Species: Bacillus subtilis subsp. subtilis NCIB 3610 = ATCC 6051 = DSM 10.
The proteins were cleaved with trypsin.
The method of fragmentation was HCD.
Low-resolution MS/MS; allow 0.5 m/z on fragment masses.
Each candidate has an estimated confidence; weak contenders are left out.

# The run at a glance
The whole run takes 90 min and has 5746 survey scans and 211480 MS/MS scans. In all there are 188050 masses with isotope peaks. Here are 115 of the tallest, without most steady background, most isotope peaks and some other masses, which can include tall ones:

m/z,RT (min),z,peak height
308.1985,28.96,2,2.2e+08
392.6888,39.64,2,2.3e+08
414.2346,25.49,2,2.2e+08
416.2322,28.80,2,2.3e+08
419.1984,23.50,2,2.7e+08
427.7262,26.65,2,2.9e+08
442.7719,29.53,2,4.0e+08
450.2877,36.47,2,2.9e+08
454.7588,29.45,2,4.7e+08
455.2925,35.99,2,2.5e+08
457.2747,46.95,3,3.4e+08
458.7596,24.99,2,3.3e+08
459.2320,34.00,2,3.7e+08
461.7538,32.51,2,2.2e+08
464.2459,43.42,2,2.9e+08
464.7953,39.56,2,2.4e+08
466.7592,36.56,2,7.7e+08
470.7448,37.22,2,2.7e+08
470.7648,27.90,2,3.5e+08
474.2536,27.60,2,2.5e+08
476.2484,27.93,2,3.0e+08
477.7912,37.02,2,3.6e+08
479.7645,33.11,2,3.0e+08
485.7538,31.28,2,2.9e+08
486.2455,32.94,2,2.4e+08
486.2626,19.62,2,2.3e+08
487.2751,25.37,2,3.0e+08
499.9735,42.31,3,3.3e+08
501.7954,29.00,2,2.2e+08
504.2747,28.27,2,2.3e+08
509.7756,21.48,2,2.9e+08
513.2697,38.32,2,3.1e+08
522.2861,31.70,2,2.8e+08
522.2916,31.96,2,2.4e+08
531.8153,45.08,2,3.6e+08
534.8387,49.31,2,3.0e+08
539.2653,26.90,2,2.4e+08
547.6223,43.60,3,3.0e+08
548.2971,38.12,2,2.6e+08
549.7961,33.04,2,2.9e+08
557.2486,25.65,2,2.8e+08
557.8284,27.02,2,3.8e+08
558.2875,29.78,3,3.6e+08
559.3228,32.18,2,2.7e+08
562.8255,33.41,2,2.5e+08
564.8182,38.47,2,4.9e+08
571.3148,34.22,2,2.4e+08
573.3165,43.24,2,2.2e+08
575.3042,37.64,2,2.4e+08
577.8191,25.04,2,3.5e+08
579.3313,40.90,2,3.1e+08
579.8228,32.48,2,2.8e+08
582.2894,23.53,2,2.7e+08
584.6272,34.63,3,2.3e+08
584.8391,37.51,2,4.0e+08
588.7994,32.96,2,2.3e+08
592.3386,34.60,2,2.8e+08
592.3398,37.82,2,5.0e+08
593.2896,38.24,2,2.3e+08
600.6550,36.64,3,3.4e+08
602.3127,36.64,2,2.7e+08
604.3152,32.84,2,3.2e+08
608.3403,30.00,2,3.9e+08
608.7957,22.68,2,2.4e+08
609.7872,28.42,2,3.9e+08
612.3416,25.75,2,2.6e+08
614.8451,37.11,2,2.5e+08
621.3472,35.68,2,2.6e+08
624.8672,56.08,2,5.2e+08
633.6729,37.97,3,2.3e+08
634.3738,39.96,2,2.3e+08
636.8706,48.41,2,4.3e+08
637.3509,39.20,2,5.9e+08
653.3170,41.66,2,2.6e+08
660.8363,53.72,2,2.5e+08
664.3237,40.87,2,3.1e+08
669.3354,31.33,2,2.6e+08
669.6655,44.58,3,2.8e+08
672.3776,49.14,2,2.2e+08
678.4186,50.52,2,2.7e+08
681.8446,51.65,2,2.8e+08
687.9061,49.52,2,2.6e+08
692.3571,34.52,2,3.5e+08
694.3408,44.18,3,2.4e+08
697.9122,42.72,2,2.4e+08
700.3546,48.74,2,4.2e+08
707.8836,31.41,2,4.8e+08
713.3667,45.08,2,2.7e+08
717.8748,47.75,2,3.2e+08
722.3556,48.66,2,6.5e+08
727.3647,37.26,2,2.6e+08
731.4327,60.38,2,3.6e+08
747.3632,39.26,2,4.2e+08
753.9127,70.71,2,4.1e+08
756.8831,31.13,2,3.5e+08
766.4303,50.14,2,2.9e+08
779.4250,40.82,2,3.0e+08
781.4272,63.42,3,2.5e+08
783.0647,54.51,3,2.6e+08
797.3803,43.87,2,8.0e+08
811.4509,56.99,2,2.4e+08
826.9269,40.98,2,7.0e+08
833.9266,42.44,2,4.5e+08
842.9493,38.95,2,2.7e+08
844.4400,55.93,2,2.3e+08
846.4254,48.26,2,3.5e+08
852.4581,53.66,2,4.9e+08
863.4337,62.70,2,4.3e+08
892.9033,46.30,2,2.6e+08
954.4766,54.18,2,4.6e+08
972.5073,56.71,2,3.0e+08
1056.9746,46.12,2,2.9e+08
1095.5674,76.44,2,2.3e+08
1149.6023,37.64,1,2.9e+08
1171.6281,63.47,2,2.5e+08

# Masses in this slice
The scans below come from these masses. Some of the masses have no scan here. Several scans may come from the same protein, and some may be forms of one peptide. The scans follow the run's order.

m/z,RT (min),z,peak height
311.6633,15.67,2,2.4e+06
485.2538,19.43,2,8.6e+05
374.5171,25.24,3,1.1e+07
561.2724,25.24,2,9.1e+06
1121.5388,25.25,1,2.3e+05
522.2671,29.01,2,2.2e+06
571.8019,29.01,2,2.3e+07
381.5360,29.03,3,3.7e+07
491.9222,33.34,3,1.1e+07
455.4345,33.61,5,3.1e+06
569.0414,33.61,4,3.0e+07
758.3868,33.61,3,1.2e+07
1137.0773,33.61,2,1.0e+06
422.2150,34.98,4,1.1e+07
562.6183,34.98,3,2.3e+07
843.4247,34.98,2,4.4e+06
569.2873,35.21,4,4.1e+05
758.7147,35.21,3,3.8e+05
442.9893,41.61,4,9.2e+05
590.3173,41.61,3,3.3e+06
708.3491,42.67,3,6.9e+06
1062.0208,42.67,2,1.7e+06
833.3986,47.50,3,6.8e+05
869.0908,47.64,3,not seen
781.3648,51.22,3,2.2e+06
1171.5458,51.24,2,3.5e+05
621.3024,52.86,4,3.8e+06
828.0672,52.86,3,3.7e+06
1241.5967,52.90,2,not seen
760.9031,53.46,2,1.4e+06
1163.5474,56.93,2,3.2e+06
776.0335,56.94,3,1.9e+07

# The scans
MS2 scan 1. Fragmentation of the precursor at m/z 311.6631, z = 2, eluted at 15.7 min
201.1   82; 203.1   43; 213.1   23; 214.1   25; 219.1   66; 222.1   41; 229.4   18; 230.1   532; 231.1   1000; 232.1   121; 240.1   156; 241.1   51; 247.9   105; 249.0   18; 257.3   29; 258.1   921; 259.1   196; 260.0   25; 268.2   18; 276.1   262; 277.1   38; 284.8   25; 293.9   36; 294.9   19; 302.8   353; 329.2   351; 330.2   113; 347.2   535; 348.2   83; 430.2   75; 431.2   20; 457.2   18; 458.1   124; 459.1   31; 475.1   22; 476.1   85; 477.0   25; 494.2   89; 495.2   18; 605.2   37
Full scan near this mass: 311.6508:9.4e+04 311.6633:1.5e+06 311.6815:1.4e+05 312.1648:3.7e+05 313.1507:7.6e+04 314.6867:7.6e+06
Peaks accounted for: none
Sequences that fit: no reliable match

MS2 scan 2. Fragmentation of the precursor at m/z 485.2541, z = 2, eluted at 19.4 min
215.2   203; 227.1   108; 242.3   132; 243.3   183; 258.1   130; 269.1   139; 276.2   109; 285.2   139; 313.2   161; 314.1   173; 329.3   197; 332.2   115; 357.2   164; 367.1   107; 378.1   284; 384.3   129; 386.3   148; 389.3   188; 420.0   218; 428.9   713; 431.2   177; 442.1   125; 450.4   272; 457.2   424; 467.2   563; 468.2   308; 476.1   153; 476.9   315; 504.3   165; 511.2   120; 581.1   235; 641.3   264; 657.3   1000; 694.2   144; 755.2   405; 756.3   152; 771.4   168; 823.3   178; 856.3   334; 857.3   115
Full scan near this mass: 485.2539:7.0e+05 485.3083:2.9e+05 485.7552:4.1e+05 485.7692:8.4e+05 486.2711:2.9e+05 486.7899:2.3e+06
Peaks accounted for:
* 428.9 = y7++
* 856.3 = y7+
* 476.9 = precursor-NH3++
* 581.1 = b5+
* 389.3 = y3+
* 823.3 = b7+
* 694.2 = b6+
* 857.3 = y7+ isotope
* 276.2 = y2+
Sequences that fit:
* INHESIEK 95%
From: Amino acid permease (rocC, A0AC62A3V6)

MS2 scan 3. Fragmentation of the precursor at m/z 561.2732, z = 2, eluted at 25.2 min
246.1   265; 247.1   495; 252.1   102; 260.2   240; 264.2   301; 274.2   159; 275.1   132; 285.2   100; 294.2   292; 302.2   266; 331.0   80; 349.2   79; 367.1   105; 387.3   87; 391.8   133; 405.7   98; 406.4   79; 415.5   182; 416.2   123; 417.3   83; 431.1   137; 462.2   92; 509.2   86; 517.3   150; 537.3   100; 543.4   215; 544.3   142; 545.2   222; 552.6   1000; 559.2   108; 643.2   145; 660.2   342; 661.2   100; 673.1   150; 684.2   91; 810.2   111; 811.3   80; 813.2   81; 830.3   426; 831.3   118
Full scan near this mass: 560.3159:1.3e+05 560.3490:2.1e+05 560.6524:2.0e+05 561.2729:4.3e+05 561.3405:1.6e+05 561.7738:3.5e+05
Peaks accounted for:
* 552.6 = precursor-H2O++
* 830.3 = y7+
* 660.2 = y5+
* 264.2 = a2+
* 294.2 = y2+
* 545.2 = y4+
* 673.1 = b6-H2O+
* 643.2 = y5-NH3+
* 431.1 = y3+
* 831.3 = y7+ isotope
* 810.2 = b7-H2O+
* 559.2 = b5-H2O+
* 661.2 = y5+ isotope
* 462.2 = b4+
* 387.3 = y6++
* 331.0 = b3-H2O+
* 349.2 = b3+
Sequences that fit:
* QYGLDNHFK 99%
From: Xylose isomerase (xylA, P0CI80)

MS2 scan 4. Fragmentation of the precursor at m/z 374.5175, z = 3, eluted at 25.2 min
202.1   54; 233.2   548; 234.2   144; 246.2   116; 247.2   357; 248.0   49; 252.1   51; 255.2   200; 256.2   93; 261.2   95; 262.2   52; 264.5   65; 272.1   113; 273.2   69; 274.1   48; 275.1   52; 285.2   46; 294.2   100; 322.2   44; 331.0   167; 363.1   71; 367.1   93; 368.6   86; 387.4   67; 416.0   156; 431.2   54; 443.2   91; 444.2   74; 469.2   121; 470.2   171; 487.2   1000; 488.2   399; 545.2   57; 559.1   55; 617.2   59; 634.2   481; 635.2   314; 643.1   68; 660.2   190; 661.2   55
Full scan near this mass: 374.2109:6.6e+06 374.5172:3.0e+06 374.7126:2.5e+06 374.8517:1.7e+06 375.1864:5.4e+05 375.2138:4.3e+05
Same neutral mass as scan 3, at another charge and at about the same time. The peaks in common include scan 3's y2+, y3+, y4+, y5+ and y6++.
Peaks accounted for:
* 660.2 = y5+
* 331.0 = y5++
* 416.0 = y7++
* 294.2 = y2+
* 368.6 = precursor-H2O+++
* 387.4 = y6++
* 545.2 = y4+
* 661.2 = y5+ isotope
* 431.2 = y3+
* 275.1 = b2-NH3+
Sequences that fit:
* QYGLDNHFK 99%
From: Xylose isomerase (xylA, P0CI80)

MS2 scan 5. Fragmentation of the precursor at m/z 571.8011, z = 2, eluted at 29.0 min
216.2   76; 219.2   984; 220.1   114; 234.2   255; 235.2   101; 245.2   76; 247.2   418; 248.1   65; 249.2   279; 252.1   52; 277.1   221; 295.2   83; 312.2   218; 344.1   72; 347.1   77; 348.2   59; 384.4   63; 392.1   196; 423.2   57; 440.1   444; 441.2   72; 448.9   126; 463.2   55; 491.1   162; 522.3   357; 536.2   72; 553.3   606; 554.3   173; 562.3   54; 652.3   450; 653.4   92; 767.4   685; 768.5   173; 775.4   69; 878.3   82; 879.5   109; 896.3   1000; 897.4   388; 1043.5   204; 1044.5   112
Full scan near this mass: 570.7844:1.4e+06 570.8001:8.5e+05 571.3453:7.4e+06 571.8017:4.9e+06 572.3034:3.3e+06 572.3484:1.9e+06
Peaks accounted for:
* 896.3 = y7+
* 219.2 = a2+
* 767.4 = y6+
* 553.3 = y4+
* 652.3 = y5+
* 440.1 = y3+
* 247.2 = b2+
* 897.4 = y7+ isotope
* 522.3 = y8++
* 277.1 = y4++
* 312.2 = y2+
* 1043.5 = y8+
* 554.3 = y4+ isotope
* 768.5 = y6+ isotope
* 491.1 = b4+
* 448.9 = y7++
* 1044.5 = y8+ isotope
* 879.5 = y7-NH3+
* 653.4 = y5+ isotope
* 295.2 = y2-NH3+
* 878.3 = y7-H2O+
* 536.2 = y4-NH3+
* 441.2 = y3+ isotope
* 384.4 = y6++
* 423.2 = y3-NH3+
* 463.2 = a4+
* 562.3 = a5+
Sequences that fit:
* VFEDVIQHR 99%
From: Xylose isomerase (xylA, P0CI80)

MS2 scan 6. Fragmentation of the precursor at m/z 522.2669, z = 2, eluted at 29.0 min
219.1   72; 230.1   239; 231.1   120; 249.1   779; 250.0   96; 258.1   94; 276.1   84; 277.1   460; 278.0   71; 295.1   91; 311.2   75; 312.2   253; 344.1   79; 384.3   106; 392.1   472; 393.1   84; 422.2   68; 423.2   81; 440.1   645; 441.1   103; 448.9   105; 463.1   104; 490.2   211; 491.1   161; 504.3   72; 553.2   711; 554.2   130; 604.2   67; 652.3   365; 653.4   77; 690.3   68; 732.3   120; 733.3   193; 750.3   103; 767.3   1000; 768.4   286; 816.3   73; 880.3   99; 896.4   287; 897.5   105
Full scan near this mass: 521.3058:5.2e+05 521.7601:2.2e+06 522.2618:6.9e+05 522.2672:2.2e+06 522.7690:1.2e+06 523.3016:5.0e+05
Relative to scan 5, the neutral mass is about 99.07 Da lighter. The two peak together, so the shorter may have broken off the longer in the ion source. Shared peaks include scan 5's y2+, y3+, y4+, y5+, y6+, y6++, y7+ and y7++. Moved by the same mass: scan 5's b4+ to 392.1 (b3+ here).
Peaks accounted for:
* 767.3 = y6+
* 249.1 = a2+
* 553.2 = y4+
* 440.1 = y3+
* 392.1 = b3+
* 277.1 = b2+
* 652.3 = y5+
* 896.4 = y7+
* 768.4 = y6+ isotope
* 312.2 = y2+
* 554.2 = y4+ isotope
* 732.3 = b6+
* 384.3 = y6++
* 448.9 = y7++
* 897.5 = y7+ isotope
* 441.1 = y3+ isotope
* 750.3 = y6-NH3+
* 295.1 = y2-NH3+
* 393.1 = b3+ isotope
* 423.2 = y3-NH3+
* 653.4 = y5+ isotope
* 422.2 = y3-H2O+
* 604.2 = b5+
Sequences that fit:
* FEDVIQHR 99%
From: Xylose isomerase (xylA, P0CI80)

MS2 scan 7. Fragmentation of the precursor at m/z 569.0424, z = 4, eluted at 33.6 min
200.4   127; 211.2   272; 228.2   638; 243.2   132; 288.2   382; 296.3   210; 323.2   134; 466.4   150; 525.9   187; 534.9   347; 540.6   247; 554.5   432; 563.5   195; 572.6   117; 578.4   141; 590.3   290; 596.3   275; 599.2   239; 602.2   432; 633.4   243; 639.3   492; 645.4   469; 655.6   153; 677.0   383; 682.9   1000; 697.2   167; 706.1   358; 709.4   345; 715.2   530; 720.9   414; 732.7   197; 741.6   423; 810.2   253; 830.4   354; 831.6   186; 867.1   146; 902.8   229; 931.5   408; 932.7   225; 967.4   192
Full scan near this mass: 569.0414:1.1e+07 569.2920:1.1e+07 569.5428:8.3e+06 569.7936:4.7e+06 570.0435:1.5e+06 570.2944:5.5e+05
Peaks accounted for:
* 682.9 = y18+++
* 228.2 = b2+
* 645.4 = y17+++
* 554.5 = y4+
* 602.2 = y16+++
* 741.6 = y13++
* 720.9 = y19+++
* 931.5 = y7+
* 288.2 = y2+
* 706.1 = y12++
* 830.4 = y6+
* 534.9 = y8++
* 211.2 = b2-NH3+
* 810.2 = y14++
* 540.6 = y14+++
* 599.2 = y10++
* 902.8 = y16++
* 563.5 = y9++
* 967.4 = y17++
* 831.6 = y6+ isotope
* 655.6 = y11++
* 466.4 = y7++
* 867.1 = y15++
* 578.4 = y15+++
* 323.2 = b3-H2O+
Sequences that fit:
* LNLEANHATLAGHTFEHELR 99%
From: Xylose isomerase (xylA, P0CI80)

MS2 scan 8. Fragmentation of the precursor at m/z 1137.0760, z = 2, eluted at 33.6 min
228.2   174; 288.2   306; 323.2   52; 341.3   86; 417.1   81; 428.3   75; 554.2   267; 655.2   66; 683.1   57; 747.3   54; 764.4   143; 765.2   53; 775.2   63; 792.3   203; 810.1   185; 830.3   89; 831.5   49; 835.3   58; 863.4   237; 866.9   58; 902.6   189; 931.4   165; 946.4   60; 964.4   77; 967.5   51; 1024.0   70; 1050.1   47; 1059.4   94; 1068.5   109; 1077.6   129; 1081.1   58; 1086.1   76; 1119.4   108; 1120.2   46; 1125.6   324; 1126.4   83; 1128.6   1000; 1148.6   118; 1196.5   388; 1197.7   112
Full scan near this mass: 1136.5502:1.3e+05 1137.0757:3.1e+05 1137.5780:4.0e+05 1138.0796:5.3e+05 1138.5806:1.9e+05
Same neutral mass as scan 7, in a different charge state and at about the same time. Recurring here: scan 7's b2+, y2+, y4+, y6+, y7+, y14++, y15++ and y16++.
Peaks accounted for:
* 1196.5 = y10+
* 1125.6 = y9+
* 288.2 = y2+
* 554.2 = y4+
* 863.4 = b8+
* 792.3 = b7+
* 902.6 = y16++
* 810.1 = y14++
* 228.2 = b2+
* 931.4 = y7+
* 764.4 = a7+
* 1077.6 = b10+
* 1148.6 = b11+
* 1197.7 = y10+ isotope
* 1068.5 = y8+
* 1059.4 = b10-H2O+
* 830.3 = y6+
* 341.3 = b3+
* 1126.4 = y9+ isotope
* 417.1 = y3+
* 964.4 = b9+
* 775.2 = b7-NH3+
* 946.4 = b9-H2O+
* 866.9 = y15++
* 835.3 = a8+
* 683.1 = y5+
* 323.2 = b3-H2O+
* 1050.1 = b19++
Sequences that fit:
* LNLEANHATLAGHTFEHELR 99%
From: Xylose isomerase (xylA, P0CI80)

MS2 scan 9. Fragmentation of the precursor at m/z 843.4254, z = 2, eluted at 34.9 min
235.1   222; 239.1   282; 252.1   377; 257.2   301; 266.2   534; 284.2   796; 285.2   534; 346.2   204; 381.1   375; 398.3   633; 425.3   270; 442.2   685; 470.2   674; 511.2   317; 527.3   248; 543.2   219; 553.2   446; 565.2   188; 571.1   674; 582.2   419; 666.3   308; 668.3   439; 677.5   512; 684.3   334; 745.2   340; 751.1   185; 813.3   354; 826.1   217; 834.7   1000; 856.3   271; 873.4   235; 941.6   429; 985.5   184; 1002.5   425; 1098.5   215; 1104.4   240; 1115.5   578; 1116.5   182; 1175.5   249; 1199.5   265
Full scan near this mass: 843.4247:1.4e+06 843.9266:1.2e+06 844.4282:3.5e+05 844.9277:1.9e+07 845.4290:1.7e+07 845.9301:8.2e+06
Peaks accounted for:
* 834.7 = precursor-H2O++
* 284.2 = y2+
* 571.1 = b5+
* 470.2 = b4+
* 398.3 = y3+
* 1115.5 = y9+
* 266.2 = y2-H2O+
* 677.5 = y11++
* 553.2 = b5-H2O+
* 1002.5 = y8+
* 582.2 = y5+
* 813.3 = b7+
* 745.2 = y6+
* 684.3 = b6+
* 511.2 = y4+
* 666.3 = b6-H2O+
* 856.3 = y7-NH3+
* 1199.5 = y10-NH3+
* 1175.5 = b10+
* 1104.4 = b9+
* 873.4 = y7+
* 543.2 = a5+
* 1098.5 = y9-NH3+
* 565.2 = y5-NH3+
* 751.1 = y12++
* 985.5 = y8-NH3+
* 1116.5 = y9+ isotope
Sequences that fit:
* ANFHTLEQYALNHK 99%
From: Xylose isomerase (xylA, P0CI80)

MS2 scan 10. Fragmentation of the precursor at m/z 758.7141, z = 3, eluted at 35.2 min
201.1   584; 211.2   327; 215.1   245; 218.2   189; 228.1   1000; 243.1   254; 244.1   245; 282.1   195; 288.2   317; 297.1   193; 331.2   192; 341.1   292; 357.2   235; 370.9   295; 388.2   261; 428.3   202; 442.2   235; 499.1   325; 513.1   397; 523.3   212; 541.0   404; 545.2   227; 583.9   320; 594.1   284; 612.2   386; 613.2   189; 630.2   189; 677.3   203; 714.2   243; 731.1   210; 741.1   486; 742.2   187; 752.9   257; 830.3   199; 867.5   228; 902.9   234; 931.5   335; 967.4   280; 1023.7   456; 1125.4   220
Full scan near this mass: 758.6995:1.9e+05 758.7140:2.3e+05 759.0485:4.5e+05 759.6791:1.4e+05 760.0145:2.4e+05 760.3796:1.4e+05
Compared with scan 7, the neutral mass is about 0.98 Da heavier. The peaks in common include that scan's b2+, y2+, y6+, y7+, y13++, y15++, y16++ and y17++.
Peaks accounted for:
* 228.1 = b2+
* 741.1 = y13++
* 1023.7 = y18++
* 931.5 = y7+
* 211.2 = b2-NH3+
* 288.2 = y2+
* 341.1 = b3+
* 967.4 = y17++
* 752.9 = precursor-H2O+++
* 442.2 = a4+
* 902.9 = y16++
* 867.5 = y15++
* 1125.4 = y9+
* 523.3 = b5-H2O+
* 830.3 = y6+
Sequences that fit:
* LNLEAN(deam)HATLAGHTFEHELR 85%
From: Xylose isomerase (xylA, P0CI80)

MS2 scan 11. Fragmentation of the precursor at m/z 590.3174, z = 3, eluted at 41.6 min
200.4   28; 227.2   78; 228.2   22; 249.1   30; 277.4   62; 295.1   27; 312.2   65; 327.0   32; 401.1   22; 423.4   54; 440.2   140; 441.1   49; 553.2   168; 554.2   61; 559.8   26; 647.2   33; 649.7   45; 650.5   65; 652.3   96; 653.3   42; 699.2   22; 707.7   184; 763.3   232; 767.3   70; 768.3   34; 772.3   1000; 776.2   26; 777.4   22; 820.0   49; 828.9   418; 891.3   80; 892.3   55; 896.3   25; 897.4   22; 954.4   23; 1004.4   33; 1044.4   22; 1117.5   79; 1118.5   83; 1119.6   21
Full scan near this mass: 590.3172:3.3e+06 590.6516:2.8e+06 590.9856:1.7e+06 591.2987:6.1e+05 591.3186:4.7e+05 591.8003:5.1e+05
Against scan 5, the neutral mass is about 626.34 Da heavier. Recurring here: that scan's y2+, y3+, y4+, y5+, y6+ and y7+. Shifted by that mass: scan 5's b4+ to 1117.5 (b9+ here).
Peaks accounted for:
* 772.3 = y12++
* 828.9 = y13++
* 763.3 = y12-NH3++ or y12-H2O++
* 707.7 = y11++
* 553.2 = y4+
* 440.2 = y3+
* 652.3 = y5+
* 1117.5 = b9+
* 227.2 = b2+
* 767.3 = y6+
* 312.2 = y2+
* 554.2 = y4+ isotope
* 441.1 = y3+ isotope
* 649.7 = y10++
* 653.3 = y5+ isotope
* 768.3 = y6+ isotope
* 295.1 = y2-NH3+
* 896.3 = y7+
Sequences that fit:
* LIEDRVFEDVIQHR 99%
From: Xylose isomerase (xylA, P0CI80)

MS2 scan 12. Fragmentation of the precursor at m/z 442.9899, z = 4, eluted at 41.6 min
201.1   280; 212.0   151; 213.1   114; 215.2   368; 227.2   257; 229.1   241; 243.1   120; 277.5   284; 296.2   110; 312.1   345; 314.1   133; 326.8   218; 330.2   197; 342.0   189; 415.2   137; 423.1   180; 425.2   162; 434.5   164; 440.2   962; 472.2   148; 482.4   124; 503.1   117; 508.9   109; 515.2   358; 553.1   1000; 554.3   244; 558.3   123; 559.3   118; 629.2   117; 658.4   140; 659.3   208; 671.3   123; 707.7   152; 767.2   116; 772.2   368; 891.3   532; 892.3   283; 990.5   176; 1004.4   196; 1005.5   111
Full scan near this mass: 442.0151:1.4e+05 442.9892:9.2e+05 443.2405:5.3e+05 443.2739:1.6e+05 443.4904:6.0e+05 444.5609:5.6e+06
The same neutral mass as scan 11, in a different charge state and at about the same time. The peaks in common include scan 11's b2+, y2+, y3+, y4+, y6+, y11++ and y12++.
Peaks accounted for:
* 553.1 = y4+
* 440.2 = y3+
* 772.2 = y12++
* 515.2 = y12+++
* 312.1 = y2+
* 227.2 = b2+
* 554.3 = y4+ isotope
* 326.8 = y5++
* 423.1 = y3-NH3+
* 707.7 = y11++
* 472.2 = y11+++
* 314.1 = b5++
* 767.2 = y6+
Sequences that fit:
* LIEDRVFEDVIQHR 99%
From: Xylose isomerase (xylA, P0CI80)

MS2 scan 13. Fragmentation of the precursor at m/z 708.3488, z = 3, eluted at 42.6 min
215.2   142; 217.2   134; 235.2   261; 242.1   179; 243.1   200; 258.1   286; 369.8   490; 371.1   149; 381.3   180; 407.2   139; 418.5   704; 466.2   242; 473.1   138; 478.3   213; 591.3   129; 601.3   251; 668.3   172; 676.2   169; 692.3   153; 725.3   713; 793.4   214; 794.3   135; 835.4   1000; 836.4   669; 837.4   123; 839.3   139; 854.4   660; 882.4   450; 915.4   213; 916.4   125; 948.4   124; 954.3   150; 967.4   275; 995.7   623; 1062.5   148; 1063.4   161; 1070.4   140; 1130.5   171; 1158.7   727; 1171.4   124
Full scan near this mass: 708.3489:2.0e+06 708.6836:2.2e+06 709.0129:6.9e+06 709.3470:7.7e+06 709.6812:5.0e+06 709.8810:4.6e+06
Peaks accounted for:
* 793.4 = y7+
* 478.3 = y4+
* 243.1 = y2-NH3+
* 242.1 = y2-H2O+
* 676.2 = b6-H2O+
* 692.3 = y6+
* 954.3 = b8-H2O+
* 215.2 = b4++
* 407.2 = y3+
* 794.3 = y7+ isotope
* 591.3 = y5+
Sequences that fit:
* EPTTHQYDTDAATTIAFLK 90%
From: Xylose isomerase (xylA, P0CI80)

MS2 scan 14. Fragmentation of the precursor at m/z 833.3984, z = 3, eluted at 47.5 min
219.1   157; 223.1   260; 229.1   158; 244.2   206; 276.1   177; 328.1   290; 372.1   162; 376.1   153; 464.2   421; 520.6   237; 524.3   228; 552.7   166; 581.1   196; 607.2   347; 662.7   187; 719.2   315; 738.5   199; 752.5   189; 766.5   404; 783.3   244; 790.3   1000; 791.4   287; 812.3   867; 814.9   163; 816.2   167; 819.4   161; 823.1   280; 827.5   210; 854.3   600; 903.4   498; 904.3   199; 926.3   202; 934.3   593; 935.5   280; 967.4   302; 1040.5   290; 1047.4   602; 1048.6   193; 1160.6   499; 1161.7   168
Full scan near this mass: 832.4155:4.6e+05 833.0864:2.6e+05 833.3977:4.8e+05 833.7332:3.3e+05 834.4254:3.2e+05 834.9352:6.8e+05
Peaks accounted for:
* 1047.4 = b9+
* 854.3 = y8+
* 934.3 = b8+
* 1160.6 = b10+
* 464.2 = y4+
* 766.5 = b13++
* 607.2 = b5+
* 967.4 = y9+
* 935.5 = b8+ isotope
* 823.1 = b14++
* 783.3 = y7+
* 524.3 = b9++
* 827.5 = precursor-H2O+++
* 244.2 = b2+
* 581.1 = b10++
* 1048.6 = b9+ isotope
* 752.5 = y20+++
* 662.7 = b11++
* 1161.7 = b10+ isotope
* 552.7 = y10++
* 819.4 = b7+
* 229.1 = y2-NH3+
* 376.1 = y3-NH3+
Sequences that fit:
* RSSFEPDDLIYAHIAGM(ox)DAFAR 99%
From: Xylose isomerase (xylA, P0CI80)

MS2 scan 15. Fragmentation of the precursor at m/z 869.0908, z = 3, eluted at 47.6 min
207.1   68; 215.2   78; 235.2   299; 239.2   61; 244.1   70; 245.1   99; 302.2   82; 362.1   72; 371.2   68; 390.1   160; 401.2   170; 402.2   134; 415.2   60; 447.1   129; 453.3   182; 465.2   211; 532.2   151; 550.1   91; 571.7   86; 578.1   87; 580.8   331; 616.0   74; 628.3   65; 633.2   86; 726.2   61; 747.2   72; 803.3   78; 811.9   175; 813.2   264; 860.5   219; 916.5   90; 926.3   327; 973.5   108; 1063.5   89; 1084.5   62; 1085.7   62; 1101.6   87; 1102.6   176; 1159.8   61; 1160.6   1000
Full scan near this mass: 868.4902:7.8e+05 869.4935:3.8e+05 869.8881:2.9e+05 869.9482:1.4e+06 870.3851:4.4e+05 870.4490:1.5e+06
Peaks accounted for: none
Sequences that fit: unidentified

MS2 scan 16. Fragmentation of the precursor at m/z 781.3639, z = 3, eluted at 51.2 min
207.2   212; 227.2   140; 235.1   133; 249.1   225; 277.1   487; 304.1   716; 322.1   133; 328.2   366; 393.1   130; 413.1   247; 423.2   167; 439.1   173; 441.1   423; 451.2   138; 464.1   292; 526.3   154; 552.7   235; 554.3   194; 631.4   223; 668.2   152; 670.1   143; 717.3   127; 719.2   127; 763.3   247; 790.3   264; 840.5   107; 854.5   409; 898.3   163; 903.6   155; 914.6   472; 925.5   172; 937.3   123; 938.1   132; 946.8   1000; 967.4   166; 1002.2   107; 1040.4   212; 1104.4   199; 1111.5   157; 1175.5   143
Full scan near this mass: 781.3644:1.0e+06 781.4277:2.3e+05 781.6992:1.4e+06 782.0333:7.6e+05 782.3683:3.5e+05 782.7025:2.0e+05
Compared with scan 14, the neutral mass is about 156.10 Da lighter. Shared peaks include scan 14's y4+, y8+, y9+ and y10++. Moved by the same mass: scan 14's b5+ to 451.2 (b4+ here).
Peaks accounted for:
* 946.8 = y17++
* 304.1 = b3-H2O+
* 854.5 = y8+
* 464.1 = y4+
* 552.7 = y10++
* 631.4 = y17+++
* 1104.4 = y10+
* 423.2 = a4+
* 967.4 = y9+
* 898.3 = y16++
* 670.1 = y12++
* 1175.5 = y11+
* 451.2 = b4+
* 322.1 = b3+
* 393.1 = y3+
* 717.3 = y13-H2O++ or y19-H2O+++
* 840.5 = y15++
Sequences that fit:
* SSFEPDDLIYAHIAGM(ox)DAFAR 99%
From: Xylose isomerase (xylA, P0CI80)

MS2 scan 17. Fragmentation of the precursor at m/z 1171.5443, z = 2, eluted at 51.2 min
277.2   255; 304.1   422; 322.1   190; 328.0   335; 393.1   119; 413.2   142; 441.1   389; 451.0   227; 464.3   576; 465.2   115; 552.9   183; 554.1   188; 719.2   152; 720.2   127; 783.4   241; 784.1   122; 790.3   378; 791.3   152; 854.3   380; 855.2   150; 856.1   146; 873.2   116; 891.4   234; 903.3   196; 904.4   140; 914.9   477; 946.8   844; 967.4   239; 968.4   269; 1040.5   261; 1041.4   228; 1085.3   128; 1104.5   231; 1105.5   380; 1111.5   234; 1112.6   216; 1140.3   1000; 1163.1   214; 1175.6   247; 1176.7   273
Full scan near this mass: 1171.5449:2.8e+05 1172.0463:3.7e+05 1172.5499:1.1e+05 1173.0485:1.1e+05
Same neutral mass as scan 16, in a different charge state and at about the same time. Recurring here: scan 16's y3+, y4+, y8+, y9+, y10+, y10++, y11+ and y17++.
Peaks accounted for:
* 946.8 = y17++
* 464.3 = y4+
* 304.1 = b3-H2O+
* 854.3 = y8+
* 1175.6 = y11+
* 783.4 = y7+
* 967.4 = y9+
* 891.4 = b8+
* 1104.5 = y10+
* 451.0 = b4+
* 322.1 = b3+
* 552.9 = y10++
* 855.2 = y8+ isotope
* 393.1 = y3+
* 873.2 = b8-H2O+
* 465.2 = y4+ isotope
Sequences that fit:
* SSFEPDDLIYAHIAGM(ox)DAFAR 99%
From: Xylose isomerase (xylA, P0CI80)

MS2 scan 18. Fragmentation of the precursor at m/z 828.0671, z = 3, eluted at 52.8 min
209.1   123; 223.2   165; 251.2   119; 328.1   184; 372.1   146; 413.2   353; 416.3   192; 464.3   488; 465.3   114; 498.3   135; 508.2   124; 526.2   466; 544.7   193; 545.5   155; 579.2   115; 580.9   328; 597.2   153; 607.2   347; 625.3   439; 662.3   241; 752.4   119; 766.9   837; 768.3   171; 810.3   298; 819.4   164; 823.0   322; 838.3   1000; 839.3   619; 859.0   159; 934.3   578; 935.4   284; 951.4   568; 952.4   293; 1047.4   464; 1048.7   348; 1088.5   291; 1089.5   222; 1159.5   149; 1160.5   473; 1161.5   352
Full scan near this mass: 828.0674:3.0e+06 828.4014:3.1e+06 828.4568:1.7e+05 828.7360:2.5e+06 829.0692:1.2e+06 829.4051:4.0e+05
Against scan 14, the neutral mass is about 15.99 Da lighter. Recurring here: that scan's b5+, b7+, b8+, b9+, b10+, b14++ and y4+. Shifted by that mass, divided by the ion's charge: that scan's y8+ to 838.3, y9+ to 951.4, y10++ to 544.7.
Peaks accounted for:
* 838.3 = y8+
* 839.3 = y8+ isotope
* 934.3 = b8+
* 951.4 = y9+
* 464.3 = y4+
* 1160.5 = b10+
* 1047.4 = b9+
* 1161.5 = b10+ isotope
* 607.2 = b5+
* 823.0 = b14++
* 1088.5 = y10+
* 935.4 = b8+ isotope
* 662.3 = b11++ or y12++
* 1089.5 = y10+ isotope
* 544.7 = y10++
* 819.4 = b7+
* 1159.5 = y11+
* 579.2 = y5+
* 465.3 = y4+ isotope
Sequences that fit:
* RSSFEPDDLIYAHIAGMDAFAR 99%
From: Xylose isomerase (xylA, P0CI80)

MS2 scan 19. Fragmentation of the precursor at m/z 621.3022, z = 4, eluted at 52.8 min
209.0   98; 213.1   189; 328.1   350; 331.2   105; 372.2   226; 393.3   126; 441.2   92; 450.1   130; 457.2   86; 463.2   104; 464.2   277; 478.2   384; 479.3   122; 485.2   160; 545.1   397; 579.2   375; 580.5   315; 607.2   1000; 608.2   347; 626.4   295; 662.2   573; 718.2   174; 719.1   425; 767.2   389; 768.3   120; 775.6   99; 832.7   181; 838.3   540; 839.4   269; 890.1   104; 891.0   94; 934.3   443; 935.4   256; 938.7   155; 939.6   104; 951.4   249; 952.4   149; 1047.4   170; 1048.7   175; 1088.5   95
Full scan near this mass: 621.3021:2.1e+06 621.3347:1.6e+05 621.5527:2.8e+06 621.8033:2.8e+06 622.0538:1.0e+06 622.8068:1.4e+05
Same neutral mass as scan 18, in a different charge state and at about the same time. The peaks in common include scan 18's b5+, b8+, b9+, y4+, y5+, y8+, y9+ and y10+.
Peaks accounted for:
* 607.2 = b5+
* 662.2 = b11++ or y12++
* 838.3 = y8+
* 934.3 = b8+
* 767.2 = y7+
* 478.2 = b4+
* 579.2 = y5+
* 608.2 = b5+ isotope
* 580.5 = y11++
* 464.2 = y4+
* 839.4 = y8+ isotope
* 935.4 = b8+ isotope
* 951.4 = y9+
* 832.7 = y15++
* 718.2 = y13++ or y19+++
* 1047.4 = b9+
* 938.7 = y17++
* 393.3 = y3+
* 479.3 = b4+ isotope
* 768.3 = y7+ isotope
* 331.2 = b3+
* 890.1 = y16++
* 1088.5 = y10+
Sequences that fit:
* RSSFEPDDLIYAHIAGMDAFAR 99%
From: Xylose isomerase (xylA, P0CI80)

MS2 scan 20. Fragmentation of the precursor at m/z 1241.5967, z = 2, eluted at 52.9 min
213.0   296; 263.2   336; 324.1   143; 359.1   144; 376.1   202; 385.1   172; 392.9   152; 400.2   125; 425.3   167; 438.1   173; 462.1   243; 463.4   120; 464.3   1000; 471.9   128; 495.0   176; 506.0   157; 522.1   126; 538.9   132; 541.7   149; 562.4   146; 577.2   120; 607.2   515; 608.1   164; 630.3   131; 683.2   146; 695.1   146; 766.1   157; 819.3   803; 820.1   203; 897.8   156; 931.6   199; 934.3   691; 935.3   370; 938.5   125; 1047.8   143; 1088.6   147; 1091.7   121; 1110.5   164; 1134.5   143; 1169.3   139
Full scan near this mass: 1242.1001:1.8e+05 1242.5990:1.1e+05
Same neutral mass as scan 18, at another charge and at about the same time. The peaks in common include scan 18's b5+, b7+, b8+, y4+ and y10+.
Peaks accounted for:
* 464.3 = y4+
* 819.3 = b7+
* 934.3 = b8+
* 607.2 = b5+
* 935.3 = b8+ isotope
* 820.1 = b7+ isotope
* 376.1 = y3-NH3+
* 608.1 = b5+ isotope
* 392.9 = y3+
* 1088.6 = y10+
* 938.5 = y17++
Sequences that fit:
* RSSFEPDDLIYAHIAGMDAFAR 90%
From: Xylose isomerase (xylA, P0CI80)

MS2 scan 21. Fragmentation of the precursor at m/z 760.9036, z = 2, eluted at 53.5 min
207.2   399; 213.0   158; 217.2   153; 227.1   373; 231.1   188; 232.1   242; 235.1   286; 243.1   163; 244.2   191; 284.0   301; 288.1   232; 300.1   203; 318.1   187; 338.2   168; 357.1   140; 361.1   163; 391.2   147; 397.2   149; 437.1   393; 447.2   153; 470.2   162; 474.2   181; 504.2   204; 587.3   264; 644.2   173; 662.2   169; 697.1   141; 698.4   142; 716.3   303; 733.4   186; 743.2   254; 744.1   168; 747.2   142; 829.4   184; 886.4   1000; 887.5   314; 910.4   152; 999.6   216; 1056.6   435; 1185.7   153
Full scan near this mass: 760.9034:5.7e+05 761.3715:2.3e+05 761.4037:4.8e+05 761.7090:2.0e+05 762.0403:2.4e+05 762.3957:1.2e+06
Peaks accounted for:
* 886.4 = y8+
* 1056.6 = y10+
* 207.2 = a2+
* 437.1 = a4+
* 887.5 = y8+ isotope
* 716.3 = y6+
* 235.1 = b2+
* 587.3 = y5+
* 232.1 = y2+
* 999.6 = y9+
* 504.2 = b5-H2O+
* 318.1 = b3-H2O+
* 829.4 = y7+
* 474.2 = y4+
* 361.1 = y3+
* 1185.7 = y11+
* 217.2 = b2-H2O+
* 447.2 = b4-H2O+
* 698.4 = y6-H2O+
Sequences that fit:
* SFTEGIGLEIIEGR 99%
From: Xylose isomerase (xylA, P0CI80)

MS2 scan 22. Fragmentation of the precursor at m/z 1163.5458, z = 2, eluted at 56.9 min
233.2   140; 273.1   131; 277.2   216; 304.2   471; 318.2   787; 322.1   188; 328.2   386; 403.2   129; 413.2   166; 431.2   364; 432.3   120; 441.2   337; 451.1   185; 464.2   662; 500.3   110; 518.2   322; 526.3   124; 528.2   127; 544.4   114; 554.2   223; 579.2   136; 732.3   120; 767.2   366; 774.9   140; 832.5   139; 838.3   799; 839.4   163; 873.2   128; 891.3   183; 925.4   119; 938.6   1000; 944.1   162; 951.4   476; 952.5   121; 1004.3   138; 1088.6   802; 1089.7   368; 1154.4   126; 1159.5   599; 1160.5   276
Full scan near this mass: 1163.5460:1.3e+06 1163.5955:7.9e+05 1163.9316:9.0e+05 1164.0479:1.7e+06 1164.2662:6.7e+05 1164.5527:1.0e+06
Against scan 16, the neutral mass is about 15.99 Da lighter. Shared peaks include that scan's b3+, b4+ and y4+. Moved by the same mass, divided by the ion's charge: that scan's y8+ to 838.3, y9+ to 951.4, y10+ to 1088.6, y11+ to 1159.5, y15++ to 832.5.
Peaks accounted for:
* 938.6 = y17++
* 1088.6 = y10+
* 838.3 = y8+
* 464.2 = y4+
* 1159.5 = y11+
* 951.4 = y9+
* 304.2 = b3-H2O+
* 1089.7 = y10+ isotope
* 767.2 = y7+
* 1160.5 = y11+ isotope
* 322.1 = b3+
* 451.1 = b4+
* 891.3 = b8+
* 839.4 = y8+ isotope
* 774.9 = y14++
* 832.5 = y15++
* 1004.3 = b9+
* 579.2 = y5+
* 873.2 = b8-H2O+
* 1154.4 = precursor-H2O++
* 952.5 = y9+ isotope
Sequences that fit:
* SSFEPDDLIYAHIAGMDAFAR 99%
From: Xylose isomerase (xylA, P0CI80)

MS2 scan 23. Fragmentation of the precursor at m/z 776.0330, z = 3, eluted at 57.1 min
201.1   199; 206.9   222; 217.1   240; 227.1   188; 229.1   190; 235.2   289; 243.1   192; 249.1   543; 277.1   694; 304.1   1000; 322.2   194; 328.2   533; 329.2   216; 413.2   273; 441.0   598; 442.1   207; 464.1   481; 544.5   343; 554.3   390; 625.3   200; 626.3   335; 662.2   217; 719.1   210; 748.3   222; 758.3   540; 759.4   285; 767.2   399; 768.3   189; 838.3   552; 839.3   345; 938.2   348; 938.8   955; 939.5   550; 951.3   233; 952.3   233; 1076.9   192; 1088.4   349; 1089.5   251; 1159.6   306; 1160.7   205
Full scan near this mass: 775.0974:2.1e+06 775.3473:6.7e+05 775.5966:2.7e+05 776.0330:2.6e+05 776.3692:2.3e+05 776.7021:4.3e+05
The same neutral mass as scan 22, in a different charge state and at about the same time. Recurring here: that scan's y4+, y7+, y8+, y9+, y10+, y11+ and y17++.
Peaks accounted for:
* 938.8 = y17++
* 838.3 = y8+
* 464.1 = y4+
* 767.2 = y7+
* 1088.4 = y10+
* 839.3 = y8+ isotope
* 544.5 = y10++
* 1159.6 = y11+
* 1089.5 = y10+ isotope
* 951.3 = y9+
* 662.2 = y12++
* 1160.7 = y11+ isotope
* 1076.9 = y19++ or b20++
* 229.1 = y2-NH3+
* 768.3 = y7+ isotope
Sequences that fit:
* SSFEPDDLIYAHIAGMDAFAR 99%
From: Xylose isomerase (xylA, P0CI80)

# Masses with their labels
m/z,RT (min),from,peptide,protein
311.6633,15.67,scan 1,unlabelled,-
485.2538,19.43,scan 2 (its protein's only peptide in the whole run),INHESIEK,rocC (rests on one peptide)
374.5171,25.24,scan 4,QYGLDNHFK,xylA
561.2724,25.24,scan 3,QYGLDNHFK,xylA
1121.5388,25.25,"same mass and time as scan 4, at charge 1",QYGLDNHFK,xylA
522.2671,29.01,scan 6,FEDVIQHR,xylA
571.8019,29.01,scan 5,VFEDVIQHR,xylA
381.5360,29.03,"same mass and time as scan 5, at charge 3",VFEDVIQHR,xylA
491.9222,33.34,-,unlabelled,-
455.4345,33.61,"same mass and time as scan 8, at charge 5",LNLEANHATLAGHTFEHELR,xylA
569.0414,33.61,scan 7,LNLEANHATLAGHTFEHELR,xylA
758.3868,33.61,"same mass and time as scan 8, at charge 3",LNLEANHATLAGHTFEHELR,xylA
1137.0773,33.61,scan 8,LNLEANHATLAGHTFEHELR,xylA
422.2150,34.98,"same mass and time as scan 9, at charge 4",ANFHTLEQYALNHK,xylA
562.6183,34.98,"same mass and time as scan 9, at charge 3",ANFHTLEQYALNHK,xylA
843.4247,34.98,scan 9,ANFHTLEQYALNHK,xylA
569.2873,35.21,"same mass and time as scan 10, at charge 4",LNLEAN(deam)HATLAGHTFEHELR,xylA
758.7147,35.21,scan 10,LNLEAN(deam)HATLAGHTFEHELR,xylA
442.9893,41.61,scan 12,LIEDRVFEDVIQHR,xylA
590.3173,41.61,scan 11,LIEDRVFEDVIQHR,xylA
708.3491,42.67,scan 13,EPTTHQYDTDAATTIAFLK,xylA
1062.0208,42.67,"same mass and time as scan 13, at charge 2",EPTTHQYDTDAATTIAFLK,xylA
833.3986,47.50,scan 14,RSSFEPDDLIYAHIAGM(ox)DAFAR,xylA
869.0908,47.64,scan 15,unlabelled,-
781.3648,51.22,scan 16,SSFEPDDLIYAHIAGM(ox)DAFAR,xylA
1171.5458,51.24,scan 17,SSFEPDDLIYAHIAGM(ox)DAFAR,xylA
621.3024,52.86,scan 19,RSSFEPDDLIYAHIAGMDAFAR,xylA
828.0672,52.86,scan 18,RSSFEPDDLIYAHIAGMDAFAR,xylA
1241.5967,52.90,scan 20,RSSFEPDDLIYAHIAGMDAFAR,xylA
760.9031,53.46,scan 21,SFTEGIGLEIIEGR,xylA
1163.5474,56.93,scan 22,SSFEPDDLIYAHIAGMDAFAR,xylA
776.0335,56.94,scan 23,SSFEPDDLIYAHIAGMDAFAR,xylA

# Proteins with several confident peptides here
- Scans 3, 4, 5, 6, 7, 8, 9, 10, 11, 12, 13, 14, 16, 17, 18, 19, 20, 21, 22 and 23: 10 peptides of Xylose isomerase (xylA, P0CI80). These scans cover residues 243-290, 350-371, 379-392 and 395-422 of its 445 residues.